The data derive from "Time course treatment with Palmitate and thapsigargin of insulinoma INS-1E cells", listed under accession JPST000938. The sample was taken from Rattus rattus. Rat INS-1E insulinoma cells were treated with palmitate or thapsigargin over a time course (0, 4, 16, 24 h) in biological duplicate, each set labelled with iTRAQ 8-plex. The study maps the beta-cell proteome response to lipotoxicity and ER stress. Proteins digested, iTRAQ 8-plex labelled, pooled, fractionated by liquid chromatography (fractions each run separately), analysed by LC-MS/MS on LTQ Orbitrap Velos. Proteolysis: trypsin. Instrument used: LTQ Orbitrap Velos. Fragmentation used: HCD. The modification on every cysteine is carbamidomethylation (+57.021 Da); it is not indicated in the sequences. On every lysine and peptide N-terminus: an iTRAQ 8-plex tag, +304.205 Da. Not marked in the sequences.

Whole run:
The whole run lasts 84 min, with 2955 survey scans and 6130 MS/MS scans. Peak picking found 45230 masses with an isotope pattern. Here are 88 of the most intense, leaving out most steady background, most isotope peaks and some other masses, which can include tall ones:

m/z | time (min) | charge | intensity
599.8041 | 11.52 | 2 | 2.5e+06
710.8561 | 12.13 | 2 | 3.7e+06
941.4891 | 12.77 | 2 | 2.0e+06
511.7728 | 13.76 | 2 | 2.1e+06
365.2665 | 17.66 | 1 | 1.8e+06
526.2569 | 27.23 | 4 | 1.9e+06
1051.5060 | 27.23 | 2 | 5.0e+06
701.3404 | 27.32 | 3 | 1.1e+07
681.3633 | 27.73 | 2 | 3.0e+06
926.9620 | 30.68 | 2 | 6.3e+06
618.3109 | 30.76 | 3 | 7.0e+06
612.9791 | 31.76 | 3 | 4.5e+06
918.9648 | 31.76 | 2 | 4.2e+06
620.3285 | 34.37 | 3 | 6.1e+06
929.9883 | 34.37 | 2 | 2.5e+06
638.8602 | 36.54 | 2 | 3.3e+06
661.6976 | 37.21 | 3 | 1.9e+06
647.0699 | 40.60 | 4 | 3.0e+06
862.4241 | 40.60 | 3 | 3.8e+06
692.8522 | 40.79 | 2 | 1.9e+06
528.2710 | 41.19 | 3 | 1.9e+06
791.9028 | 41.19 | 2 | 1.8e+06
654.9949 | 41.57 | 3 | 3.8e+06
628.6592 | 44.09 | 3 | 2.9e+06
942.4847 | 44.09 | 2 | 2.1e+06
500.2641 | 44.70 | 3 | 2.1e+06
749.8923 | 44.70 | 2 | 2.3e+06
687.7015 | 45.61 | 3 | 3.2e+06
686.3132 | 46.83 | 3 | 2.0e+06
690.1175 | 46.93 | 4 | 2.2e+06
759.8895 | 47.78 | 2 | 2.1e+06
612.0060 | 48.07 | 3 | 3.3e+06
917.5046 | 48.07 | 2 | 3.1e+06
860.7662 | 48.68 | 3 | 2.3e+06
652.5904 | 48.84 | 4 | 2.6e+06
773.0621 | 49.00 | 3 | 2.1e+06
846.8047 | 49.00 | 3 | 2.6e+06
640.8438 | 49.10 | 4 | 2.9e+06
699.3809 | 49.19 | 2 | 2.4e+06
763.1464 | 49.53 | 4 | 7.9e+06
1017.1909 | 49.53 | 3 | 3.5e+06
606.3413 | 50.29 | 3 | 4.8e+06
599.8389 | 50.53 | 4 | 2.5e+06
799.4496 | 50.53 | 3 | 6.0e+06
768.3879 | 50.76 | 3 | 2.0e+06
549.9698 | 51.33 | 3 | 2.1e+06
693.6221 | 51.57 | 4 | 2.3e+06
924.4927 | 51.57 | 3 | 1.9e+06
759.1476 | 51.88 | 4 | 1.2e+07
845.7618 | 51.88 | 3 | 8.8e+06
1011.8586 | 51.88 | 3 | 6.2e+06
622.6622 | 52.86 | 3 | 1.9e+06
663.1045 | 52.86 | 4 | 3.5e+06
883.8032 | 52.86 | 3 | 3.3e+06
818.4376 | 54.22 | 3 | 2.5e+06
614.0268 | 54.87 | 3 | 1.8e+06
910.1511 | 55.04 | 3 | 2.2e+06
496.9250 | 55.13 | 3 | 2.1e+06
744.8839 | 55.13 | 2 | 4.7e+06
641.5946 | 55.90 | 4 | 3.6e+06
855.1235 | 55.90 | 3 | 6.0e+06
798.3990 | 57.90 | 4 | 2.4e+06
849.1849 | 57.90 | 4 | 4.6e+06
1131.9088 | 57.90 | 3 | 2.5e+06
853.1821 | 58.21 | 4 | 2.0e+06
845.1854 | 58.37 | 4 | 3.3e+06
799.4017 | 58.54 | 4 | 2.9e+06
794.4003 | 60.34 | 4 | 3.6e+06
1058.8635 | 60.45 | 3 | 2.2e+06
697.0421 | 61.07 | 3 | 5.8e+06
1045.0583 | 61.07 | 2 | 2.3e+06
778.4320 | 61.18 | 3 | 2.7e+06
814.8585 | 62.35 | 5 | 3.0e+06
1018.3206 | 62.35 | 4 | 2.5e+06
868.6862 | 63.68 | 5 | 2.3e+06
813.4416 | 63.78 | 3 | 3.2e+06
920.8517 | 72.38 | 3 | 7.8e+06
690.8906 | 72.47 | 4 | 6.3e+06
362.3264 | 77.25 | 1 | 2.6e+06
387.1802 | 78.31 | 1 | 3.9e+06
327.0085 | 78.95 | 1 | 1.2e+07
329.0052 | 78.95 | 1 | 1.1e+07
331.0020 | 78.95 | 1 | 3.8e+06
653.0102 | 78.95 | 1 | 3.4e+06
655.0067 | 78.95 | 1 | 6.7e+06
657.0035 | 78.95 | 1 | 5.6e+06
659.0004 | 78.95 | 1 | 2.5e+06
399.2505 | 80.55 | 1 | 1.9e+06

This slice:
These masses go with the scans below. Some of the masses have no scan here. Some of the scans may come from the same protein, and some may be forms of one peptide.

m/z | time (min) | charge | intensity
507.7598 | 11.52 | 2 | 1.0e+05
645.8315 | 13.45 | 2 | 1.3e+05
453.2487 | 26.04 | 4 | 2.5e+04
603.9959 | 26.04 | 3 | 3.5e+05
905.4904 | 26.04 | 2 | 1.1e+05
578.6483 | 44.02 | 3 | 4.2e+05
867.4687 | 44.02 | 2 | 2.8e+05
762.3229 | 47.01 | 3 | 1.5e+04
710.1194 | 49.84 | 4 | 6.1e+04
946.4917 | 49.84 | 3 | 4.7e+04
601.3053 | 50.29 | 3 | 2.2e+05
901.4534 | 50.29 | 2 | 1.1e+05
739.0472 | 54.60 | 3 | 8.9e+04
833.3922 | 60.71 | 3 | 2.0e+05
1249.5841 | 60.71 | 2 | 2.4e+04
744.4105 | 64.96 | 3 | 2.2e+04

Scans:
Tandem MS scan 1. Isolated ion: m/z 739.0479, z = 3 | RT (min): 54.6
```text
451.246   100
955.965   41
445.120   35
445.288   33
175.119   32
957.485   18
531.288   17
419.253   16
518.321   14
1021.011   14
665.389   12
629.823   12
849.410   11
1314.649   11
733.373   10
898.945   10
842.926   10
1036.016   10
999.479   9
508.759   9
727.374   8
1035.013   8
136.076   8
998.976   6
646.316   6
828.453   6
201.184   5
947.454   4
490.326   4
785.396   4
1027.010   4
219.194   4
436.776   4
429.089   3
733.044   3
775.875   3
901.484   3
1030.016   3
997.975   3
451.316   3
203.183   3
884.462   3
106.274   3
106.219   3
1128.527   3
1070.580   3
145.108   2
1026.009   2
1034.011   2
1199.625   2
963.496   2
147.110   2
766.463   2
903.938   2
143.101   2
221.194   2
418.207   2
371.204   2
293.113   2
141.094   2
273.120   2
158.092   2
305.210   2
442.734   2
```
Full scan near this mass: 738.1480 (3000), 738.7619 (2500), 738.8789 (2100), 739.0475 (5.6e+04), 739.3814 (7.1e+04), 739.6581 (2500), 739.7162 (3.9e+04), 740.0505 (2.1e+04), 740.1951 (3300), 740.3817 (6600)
Peptide matches:
  NVFYELEDVRDIQDR 99%
Peak identities: {"y1": 175.119, "y3": 418.207, "y4": 531.288, "y5": 646.316, "y7": 901.484, "y7^2": 451.246, "y8^2": 508.759, "y10^2": 629.823, "y12^2": 775.875, "y13^2": 849.410, "y14^2": 898.945, "b1": 419.253, "b2": 518.321, "b3": 665.389, "b4": 828.453, "b6": 1070.580, "b7": 1199.625, "b8": 1314.649, "b11^2": 842.926, "b13^2": 963.496, "b14^2": 1021.011, "y1-NH3": 158.092, "y2-NH3": 273.120, "y7-NH3": 884.462, "y7-NH3^2": 442.734, "y8-NH3": 999.479, "y9-NH3": 1128.527, "a2": 490.326, "p-H2O^3": 733.044, "p-NH3^3": 733.373, "internal-YE": 293.113, "internal-DVR": 371.204, "immonium Y": 136.076, "cleaved tag": 305.210}

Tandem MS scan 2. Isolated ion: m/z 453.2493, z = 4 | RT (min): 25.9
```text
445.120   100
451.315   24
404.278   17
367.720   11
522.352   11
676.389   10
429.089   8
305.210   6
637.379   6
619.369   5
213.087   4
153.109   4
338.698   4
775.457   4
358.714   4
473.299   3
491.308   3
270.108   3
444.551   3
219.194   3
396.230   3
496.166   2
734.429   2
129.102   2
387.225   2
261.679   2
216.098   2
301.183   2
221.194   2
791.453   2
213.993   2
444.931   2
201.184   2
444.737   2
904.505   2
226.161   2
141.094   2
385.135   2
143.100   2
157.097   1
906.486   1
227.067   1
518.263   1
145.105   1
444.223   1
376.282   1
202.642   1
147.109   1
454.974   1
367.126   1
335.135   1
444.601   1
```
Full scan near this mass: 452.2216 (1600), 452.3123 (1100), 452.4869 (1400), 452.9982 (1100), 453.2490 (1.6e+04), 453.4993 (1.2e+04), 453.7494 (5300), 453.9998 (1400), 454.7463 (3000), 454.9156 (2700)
Peptide matches:
  VSQGVEDGPDAK 99%
Peak identities: {"y1": 451.315, "y1^2": 226.161, "y2": 522.352, "y2^2": 261.679, "y3": 637.379, "y4": 734.429, "y4^2": 367.720, "y5": 791.453, "y5^2": 396.230, "y6": 906.486, "y7^2": 518.263, "b1": 404.278, "b2": 491.308, "b3": 619.369, "b4": 676.389, "b5": 775.457, "b6": 904.505, "y4-H2O^2": 358.714, "y5-H2O^2": 387.225, "y6-H2O^2": 444.737, "b2-H2O": 473.299, "a1": 376.282, "internal-GV-CO": 129.102, "internal-GV": 157.097, "internal-PD": 213.087, "internal-SQ": 216.098, "internal-DGP": 270.108, "internal-DGPD": 385.135, "cleaved tag": 305.210}

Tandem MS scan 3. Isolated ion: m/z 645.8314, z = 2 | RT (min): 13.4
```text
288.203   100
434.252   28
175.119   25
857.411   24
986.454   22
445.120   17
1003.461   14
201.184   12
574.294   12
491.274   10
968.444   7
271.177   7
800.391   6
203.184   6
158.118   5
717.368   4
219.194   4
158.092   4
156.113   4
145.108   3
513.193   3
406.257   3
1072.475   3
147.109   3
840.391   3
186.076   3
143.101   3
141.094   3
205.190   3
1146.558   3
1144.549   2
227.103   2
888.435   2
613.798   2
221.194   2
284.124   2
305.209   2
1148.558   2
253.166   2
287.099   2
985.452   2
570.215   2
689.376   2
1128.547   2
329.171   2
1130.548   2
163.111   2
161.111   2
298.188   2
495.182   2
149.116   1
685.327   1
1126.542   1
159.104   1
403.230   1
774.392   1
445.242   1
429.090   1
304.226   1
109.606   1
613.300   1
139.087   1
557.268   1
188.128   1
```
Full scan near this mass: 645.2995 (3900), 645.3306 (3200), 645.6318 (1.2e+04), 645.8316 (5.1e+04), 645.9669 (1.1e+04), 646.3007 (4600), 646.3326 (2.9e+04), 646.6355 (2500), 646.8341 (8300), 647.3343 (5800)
Peptide matches:
  EGPEGNDIR 99%
Peak identities: {"y1": 175.119, "y2": 288.203, "y3": 403.230, "y5": 574.294, "y7": 800.391, "y8": 857.411, "b1": 434.252, "b2": 491.274, "b4": 717.368, "b5": 774.392, "b6": 888.435, "b7": 1003.461, "y1-NH3": 158.092, "y2-NH3": 271.177, "y5-NH3": 557.268, "y6-H2O": 685.327, "y8-NH3": 840.391, "b7-H2O": 985.452, "a1": 406.257, "a4": 689.376, "internal-PE": 227.103, "internal-GPE": 284.124, "internal-GND": 287.099, "internal-PEGND": 513.193, "cleaved tag": 305.209}

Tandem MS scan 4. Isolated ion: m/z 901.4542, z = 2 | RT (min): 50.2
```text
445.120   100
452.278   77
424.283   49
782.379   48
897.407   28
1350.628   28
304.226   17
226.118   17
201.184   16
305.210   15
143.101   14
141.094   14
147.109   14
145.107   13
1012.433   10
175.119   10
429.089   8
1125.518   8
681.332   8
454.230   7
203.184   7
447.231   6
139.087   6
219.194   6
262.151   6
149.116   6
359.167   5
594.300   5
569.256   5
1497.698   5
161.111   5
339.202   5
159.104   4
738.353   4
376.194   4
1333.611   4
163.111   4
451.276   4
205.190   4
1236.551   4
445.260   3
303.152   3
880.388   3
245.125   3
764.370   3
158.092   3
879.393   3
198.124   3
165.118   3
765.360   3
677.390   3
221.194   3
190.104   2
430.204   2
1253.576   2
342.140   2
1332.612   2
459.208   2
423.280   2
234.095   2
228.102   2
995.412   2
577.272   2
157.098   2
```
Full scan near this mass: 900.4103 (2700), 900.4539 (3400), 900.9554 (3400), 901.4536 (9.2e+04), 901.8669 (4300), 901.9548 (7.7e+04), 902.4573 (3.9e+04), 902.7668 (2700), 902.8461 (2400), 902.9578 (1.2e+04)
Peptide matches:
  FPQLDDTSFANSR 99%
Peak identities: {"y1": 175.119, "y2": 262.151, "y3": 376.194, "y4": 447.231, "y5": 594.300, "y6": 681.332, "y7": 782.379, "y8": 897.407, "y9": 1012.433, "y10": 1125.518, "y11": 1253.576, "y12": 1350.628, "b1": 452.278, "b3": 677.390, "y1-NH3": 158.092, "y2-NH3": 245.125, "y3-NH3": 359.167, "y4-NH3": 430.204, "y5-NH3": 577.272, "y7-H2O": 764.370, "y8-H2O": 879.393, "y9-NH3": 995.412, "y11-NH3": 1236.551, "y12-H2O": 1332.612, "y12-NH3": 1333.611, "a1": 424.283, "internal-PQ-CO": 198.124, "internal-PQ": 226.118, "internal-PQL": 339.202, "internal-PQLD": 454.230, "internal-PQLDD": 569.256, "cleaved tag": 305.210, "y7-H2O iso1": 765.360, "y8-H2O iso1": 880.388}

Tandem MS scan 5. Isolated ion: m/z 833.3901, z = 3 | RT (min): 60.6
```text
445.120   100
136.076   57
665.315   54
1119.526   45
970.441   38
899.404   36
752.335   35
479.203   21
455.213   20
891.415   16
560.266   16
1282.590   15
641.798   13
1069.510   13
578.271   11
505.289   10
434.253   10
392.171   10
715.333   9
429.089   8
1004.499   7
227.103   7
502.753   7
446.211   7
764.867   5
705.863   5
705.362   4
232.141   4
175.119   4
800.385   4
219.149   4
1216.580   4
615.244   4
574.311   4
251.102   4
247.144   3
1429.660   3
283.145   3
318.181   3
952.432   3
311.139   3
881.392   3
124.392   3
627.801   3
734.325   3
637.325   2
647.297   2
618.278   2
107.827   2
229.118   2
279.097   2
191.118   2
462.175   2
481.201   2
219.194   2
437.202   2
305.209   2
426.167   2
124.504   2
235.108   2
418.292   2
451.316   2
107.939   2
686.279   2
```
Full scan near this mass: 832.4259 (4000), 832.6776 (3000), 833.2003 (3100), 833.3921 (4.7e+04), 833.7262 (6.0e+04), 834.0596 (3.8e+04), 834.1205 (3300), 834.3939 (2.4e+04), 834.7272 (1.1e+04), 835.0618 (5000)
Peptide matches:
  EACPELDYFVAFSSVSCGR 99%
Peak identities: {"y1": 175.119, "y2": 232.141, "y3": 392.171, "y4": 479.203, "y5": 578.271, "y7": 752.335, "y8": 899.404, "y9": 970.441, "y10": 1069.510, "y11": 1216.580, "b1": 434.253, "b2": 505.289, "b5": 891.415, "b6": 1004.499, "b7": 1119.526, "b8": 1282.590, "b9": 1429.660, "y4-NH3": 462.175, "y5-H2O": 560.266, "y7-H2O": 734.325, "y8-H2O": 881.392, "y9-H2O": 952.432, "a3": 637.325, "internal-FV-CO": 219.149, "internal-PE": 227.103, "internal-LD": 229.118, "internal-FS": 235.108, "internal-FV": 247.144, "internal-DY-CO": 251.102, "internal-DY": 279.097, "internal-YF-CO": 283.145, "internal-YF": 311.139, "internal-FVA": 318.181, "internal-DYF": 426.167, "internal-PELD": 455.213, "internal-PELDY": 618.278, "immonium Y": 136.076, "cleaved tag": 305.209}

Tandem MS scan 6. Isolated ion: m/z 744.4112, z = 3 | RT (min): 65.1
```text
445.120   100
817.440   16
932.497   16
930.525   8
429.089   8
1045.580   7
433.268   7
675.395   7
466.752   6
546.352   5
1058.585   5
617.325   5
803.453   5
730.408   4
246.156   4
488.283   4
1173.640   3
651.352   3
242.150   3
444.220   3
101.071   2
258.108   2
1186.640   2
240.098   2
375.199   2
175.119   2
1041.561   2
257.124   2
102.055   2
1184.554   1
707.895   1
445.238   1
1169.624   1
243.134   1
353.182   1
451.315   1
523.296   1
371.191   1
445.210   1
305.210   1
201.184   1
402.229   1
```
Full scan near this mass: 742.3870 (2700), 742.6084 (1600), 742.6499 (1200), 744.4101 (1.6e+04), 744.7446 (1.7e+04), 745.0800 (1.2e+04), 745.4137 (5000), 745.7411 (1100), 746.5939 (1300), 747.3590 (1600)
Peptide matches:
  QLEQELQQLSLELEAR 99%
Peak identities: {"y1": 175.119, "y2": 246.156, "y3": 375.199, "y4": 488.283, "y5": 617.325, "y6": 730.408, "y7": 817.440, "y8": 930.525, "y9": 1058.585, "y10": 1186.640, "b1": 433.268, "b2": 546.352, "b3": 675.395, "b4": 803.453, "b5": 932.497, "b6": 1045.580, "b7": 1173.640, "y9-NH3": 1041.561, "y10-NH3": 1169.624, "internal-EQ-H2O": 240.098, "internal-LQ": 242.150, "internal-LE": 243.134, "internal-QQ": 257.124, "internal-EQ": 258.108, "internal-LEQ-H2O": 353.182, "internal-LEQ": 371.191, "immonium Q": 101.071, "immonium E": 102.055, "cleaved tag": 305.210}

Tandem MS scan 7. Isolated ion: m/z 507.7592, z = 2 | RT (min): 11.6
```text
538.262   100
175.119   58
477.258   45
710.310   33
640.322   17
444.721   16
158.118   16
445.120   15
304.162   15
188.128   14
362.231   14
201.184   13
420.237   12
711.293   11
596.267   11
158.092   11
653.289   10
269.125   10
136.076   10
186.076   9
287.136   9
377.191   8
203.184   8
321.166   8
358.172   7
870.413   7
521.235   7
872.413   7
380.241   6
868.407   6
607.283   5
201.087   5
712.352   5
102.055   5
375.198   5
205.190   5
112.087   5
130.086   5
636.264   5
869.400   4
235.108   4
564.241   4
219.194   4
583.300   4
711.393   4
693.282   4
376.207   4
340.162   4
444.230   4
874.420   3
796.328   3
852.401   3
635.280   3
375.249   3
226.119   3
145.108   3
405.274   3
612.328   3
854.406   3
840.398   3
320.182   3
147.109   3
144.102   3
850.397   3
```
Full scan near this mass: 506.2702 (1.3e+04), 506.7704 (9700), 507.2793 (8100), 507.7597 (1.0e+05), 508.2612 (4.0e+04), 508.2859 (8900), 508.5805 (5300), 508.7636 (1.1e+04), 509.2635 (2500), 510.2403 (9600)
Peptide matches: no peptide assigned

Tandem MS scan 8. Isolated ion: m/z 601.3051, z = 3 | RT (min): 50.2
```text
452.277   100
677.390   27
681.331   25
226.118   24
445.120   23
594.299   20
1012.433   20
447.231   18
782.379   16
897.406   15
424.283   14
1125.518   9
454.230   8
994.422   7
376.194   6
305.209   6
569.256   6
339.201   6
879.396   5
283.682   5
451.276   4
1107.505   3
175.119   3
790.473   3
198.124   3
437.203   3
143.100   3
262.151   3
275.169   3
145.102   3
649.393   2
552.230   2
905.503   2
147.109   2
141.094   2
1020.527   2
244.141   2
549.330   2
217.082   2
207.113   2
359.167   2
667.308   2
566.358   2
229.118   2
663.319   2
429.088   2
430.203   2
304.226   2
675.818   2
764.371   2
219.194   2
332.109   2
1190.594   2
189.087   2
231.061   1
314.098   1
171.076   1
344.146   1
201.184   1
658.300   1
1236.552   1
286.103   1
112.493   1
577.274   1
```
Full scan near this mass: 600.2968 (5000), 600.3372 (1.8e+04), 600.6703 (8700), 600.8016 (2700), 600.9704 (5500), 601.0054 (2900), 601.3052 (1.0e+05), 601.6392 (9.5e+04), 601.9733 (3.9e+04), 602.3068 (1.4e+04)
Same neutral mass as scan 4, in a different charge state and at about the same time. Recurring here: scan 4's y3, y4, y5, y6, y7, y8, y9 and y10.
Peptide matches:
  FPQLDDTSFANSR 99%
Peak identities: {"y1": 175.119, "y2": 262.151, "y3": 376.194, "y4": 447.231, "y5": 594.299, "y6": 681.331, "y7": 782.379, "y8": 897.406, "y9": 1012.433, "y10": 1125.518, "y12^2": 675.818, "b1": 452.277, "b2": 549.330, "b3": 677.390, "b4": 790.473, "b5": 905.503, "b6": 1020.527, "y2-H2O": 244.141, "y3-NH3": 359.167, "y4-NH3": 430.203, "y5-NH3": 577.274, "y6-H2O": 663.319, "y7-H2O": 764.371, "y8-H2O": 879.396, "y9-H2O": 994.422, "y10-H2O": 1107.505, "y11-NH3": 1236.552, "y12-NH3^2": 667.308, "b8-H2O": 1190.594, "a1": 424.283, "a3": 649.393, "internal-TS-H2O": 171.076, "internal-TS": 189.087, "internal-PQ-CO": 198.124, "internal-DT": 217.082, "internal-PQ": 226.118, "internal-LD": 229.118, "internal-DD": 231.061, "internal-DDT-H2O": 314.098, "internal-DDT": 332.109, "internal-PQL": 339.201, "internal-LDD": 344.146, "internal-PQLD": 454.230, "internal-PQLDD": 569.256, "cleaved tag": 305.209}

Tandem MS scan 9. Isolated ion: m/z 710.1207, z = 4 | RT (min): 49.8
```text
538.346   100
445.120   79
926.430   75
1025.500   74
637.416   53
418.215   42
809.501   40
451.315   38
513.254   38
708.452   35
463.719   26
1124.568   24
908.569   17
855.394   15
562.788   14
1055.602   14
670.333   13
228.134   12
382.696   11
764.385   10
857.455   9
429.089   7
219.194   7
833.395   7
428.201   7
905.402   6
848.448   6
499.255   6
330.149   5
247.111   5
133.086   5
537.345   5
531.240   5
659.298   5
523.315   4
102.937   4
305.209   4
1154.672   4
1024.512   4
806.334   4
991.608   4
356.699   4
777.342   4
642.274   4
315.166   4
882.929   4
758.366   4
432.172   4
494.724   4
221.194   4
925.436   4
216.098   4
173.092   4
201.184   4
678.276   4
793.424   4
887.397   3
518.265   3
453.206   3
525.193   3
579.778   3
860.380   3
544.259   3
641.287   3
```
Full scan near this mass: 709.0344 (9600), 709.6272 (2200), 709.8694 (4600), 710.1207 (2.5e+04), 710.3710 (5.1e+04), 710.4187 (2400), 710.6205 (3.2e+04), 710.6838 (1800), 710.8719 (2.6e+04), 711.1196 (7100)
Peptide matches:
  FADGCAVVQSGDTAVM[+15.9949]VTAVSK 99%
Peak identities: {"y1": 451.315, "y2": 538.346, "y3": 637.416, "y4": 708.452, "y5": 809.501, "y6": 908.569, "y7": 1055.602, "y8": 1154.672, "y13^2": 793.424, "y14^2": 857.455, "b2": 523.315, "b5": 855.394, "b6": 926.430, "b7": 1025.500, "b8": 1124.568, "y7-CH4SO": 991.608, "y14-H2O^2": 848.448, "internal-TA": 173.092, "internal-QS": 216.098, "internal-VQ": 228.134, "internal-VM[+15.9949]": 247.111, "internal-VQS": 315.166, "cleaved tag": 305.209}

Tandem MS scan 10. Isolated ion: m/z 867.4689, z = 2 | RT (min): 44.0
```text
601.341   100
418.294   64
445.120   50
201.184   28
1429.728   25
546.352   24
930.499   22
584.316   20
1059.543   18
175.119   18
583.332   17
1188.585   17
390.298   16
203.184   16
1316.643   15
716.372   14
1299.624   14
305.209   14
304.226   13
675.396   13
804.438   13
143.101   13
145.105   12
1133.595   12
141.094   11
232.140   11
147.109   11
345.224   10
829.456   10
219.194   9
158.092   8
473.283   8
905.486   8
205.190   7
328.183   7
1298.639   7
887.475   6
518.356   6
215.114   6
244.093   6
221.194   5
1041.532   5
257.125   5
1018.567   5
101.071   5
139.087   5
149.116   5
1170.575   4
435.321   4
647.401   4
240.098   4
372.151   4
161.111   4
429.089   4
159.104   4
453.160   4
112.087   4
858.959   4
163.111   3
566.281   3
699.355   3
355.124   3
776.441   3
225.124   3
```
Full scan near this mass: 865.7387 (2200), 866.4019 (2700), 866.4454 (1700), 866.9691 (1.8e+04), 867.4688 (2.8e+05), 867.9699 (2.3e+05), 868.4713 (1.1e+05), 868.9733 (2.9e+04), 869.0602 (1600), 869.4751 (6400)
Peptide matches:
  LQEETLDQQLGR 99%
Peak identities: {"y1": 175.119, "y2": 232.140, "y3": 345.224, "y4": 473.283, "y5": 601.341, "y6": 716.372, "y7": 829.456, "y8": 930.499, "y9": 1059.543, "y10": 1188.585, "y11": 1316.643, "b1": 418.294, "b2": 546.352, "b3": 675.396, "b4": 804.438, "b5": 905.486, "b6": 1018.567, "b7": 1133.595, "y1-NH3": 158.092, "y2-NH3": 215.114, "y5-NH3": 584.316, "y9-H2O": 1041.532, "y10-H2O": 1170.575, "y11-H2O": 1298.639, "y11-NH3": 1299.624, "b5-H2O": 887.475, "a1": 390.298, "a2": 518.356, "a3": 647.401, "a4": 776.441, "p-NH3^2": 858.959, "internal-DQ": 244.093, "internal-QQ": 257.125, "internal-DQQ": 372.151, "immonium Q": 101.071, "immonium R-NH3": 112.087, "cleaved tag": 305.209}

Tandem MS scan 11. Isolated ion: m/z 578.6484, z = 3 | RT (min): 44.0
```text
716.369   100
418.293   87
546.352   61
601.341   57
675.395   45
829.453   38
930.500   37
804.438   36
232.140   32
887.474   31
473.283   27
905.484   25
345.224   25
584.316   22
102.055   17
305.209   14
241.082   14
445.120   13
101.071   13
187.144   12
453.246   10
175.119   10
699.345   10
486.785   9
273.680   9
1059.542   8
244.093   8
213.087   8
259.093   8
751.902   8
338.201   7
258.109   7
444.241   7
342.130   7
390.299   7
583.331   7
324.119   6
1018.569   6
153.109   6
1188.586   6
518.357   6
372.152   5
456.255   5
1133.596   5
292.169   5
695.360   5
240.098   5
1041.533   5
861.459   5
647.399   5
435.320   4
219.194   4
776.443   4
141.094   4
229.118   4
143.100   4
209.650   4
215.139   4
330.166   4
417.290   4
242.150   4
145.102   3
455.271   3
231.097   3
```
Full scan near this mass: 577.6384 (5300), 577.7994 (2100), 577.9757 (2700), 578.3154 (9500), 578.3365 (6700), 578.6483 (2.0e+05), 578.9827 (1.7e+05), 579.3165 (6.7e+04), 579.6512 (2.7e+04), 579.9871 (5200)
The same neutral mass as scan 10, in a different charge state and at about the same time. The peaks in common include scan 10's y3, y4, y5, y6, y7, y8, y9 and y10.
Peptide matches:
  LQEETLDQQLGR 99%
Peak identities: {"y1": 175.119, "y2": 232.140, "y3": 345.224, "y4": 473.283, "y5": 601.341, "y6": 716.369, "y7": 829.453, "y8": 930.500, "y9": 1059.542, "y10": 1188.586, "b1": 418.293, "b2": 546.352, "b3": 675.395, "b4": 804.438, "b5": 905.484, "b6": 1018.569, "b7": 1133.596, "y4-H2O": 455.271, "y4-NH3": 456.255, "y5-NH3": 584.316, "y6-NH3": 699.345, "y9-H2O": 1041.533, "b5-H2O": 887.474, "a1": 390.299, "a2": 518.357, "a3": 647.399, "a4": 776.443, "internal-TL-CO": 187.144, "internal-ET-H2O": 213.087, "internal-TL": 215.139, "internal-LD": 229.118, "internal-ET": 231.097, "internal-QE-H2O": 240.098, "internal-EE-H2O": 241.082, "internal-QL": 242.150, "internal-DQ": 244.093, "internal-QE": 258.109, "internal-EE": 259.093, "internal-TLD": 330.166, "internal-DQQ": 372.152, "immonium Q": 101.071, "immonium E": 102.055, "cleaved tag": 305.209}

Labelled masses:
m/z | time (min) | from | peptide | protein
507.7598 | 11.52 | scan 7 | unknown | -
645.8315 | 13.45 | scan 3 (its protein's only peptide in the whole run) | EGPEGNDIR | Ampd2 (or a close relative) (rests on one peptide)
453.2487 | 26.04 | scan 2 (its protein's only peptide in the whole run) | VSQGVEDGPDAK | Sae1 (rests on one peptide)
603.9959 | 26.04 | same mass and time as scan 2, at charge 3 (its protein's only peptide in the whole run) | VSQGVEDGPDAK | Sae1 (rests on one peptide)
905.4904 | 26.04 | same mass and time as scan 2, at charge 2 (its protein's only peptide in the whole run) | VSQGVEDGPDAK | Sae1 (rests on one peptide)
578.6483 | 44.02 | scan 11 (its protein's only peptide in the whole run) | LQEETLDQQLGR | Npc1 (rests on one peptide)
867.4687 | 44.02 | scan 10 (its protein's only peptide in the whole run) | LQEETLDQQLGR | Npc1 (rests on one peptide)
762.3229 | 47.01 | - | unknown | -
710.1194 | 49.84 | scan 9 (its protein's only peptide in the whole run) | FADGCAVVQSGDTAVM[+15.9949]VTAVSK | Pnpt1 (rests on one peptide)
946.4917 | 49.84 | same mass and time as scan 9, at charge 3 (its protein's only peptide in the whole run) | FADGCAVVQSGDTAVM[+15.9949]VTAVSK | Pnpt1 (rests on one peptide)
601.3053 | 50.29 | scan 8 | FPQLDDTSFANSR | Fasn
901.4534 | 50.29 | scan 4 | FPQLDDTSFANSR | Fasn
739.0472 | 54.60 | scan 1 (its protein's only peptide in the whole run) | NVFYELEDVRDIQDR | Srcin1 (rests on one peptide)
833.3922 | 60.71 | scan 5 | EACPELDYFVAFSSVSCGR | Fasn
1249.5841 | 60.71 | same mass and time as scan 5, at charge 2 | EACPELDYFVAFSSVSCGR | Fasn
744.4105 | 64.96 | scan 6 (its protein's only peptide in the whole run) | QLEQELQQLSLELEAR | Lzts2 (rests on one peptide)

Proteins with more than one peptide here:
- Scans 4, 5 and 8: 2 peptides of Fatty acid synthase (Fasn, P12785, Rattus norvegicus). These scans cover residues 1706-1718 and 2002-2020 of its 2505 residues.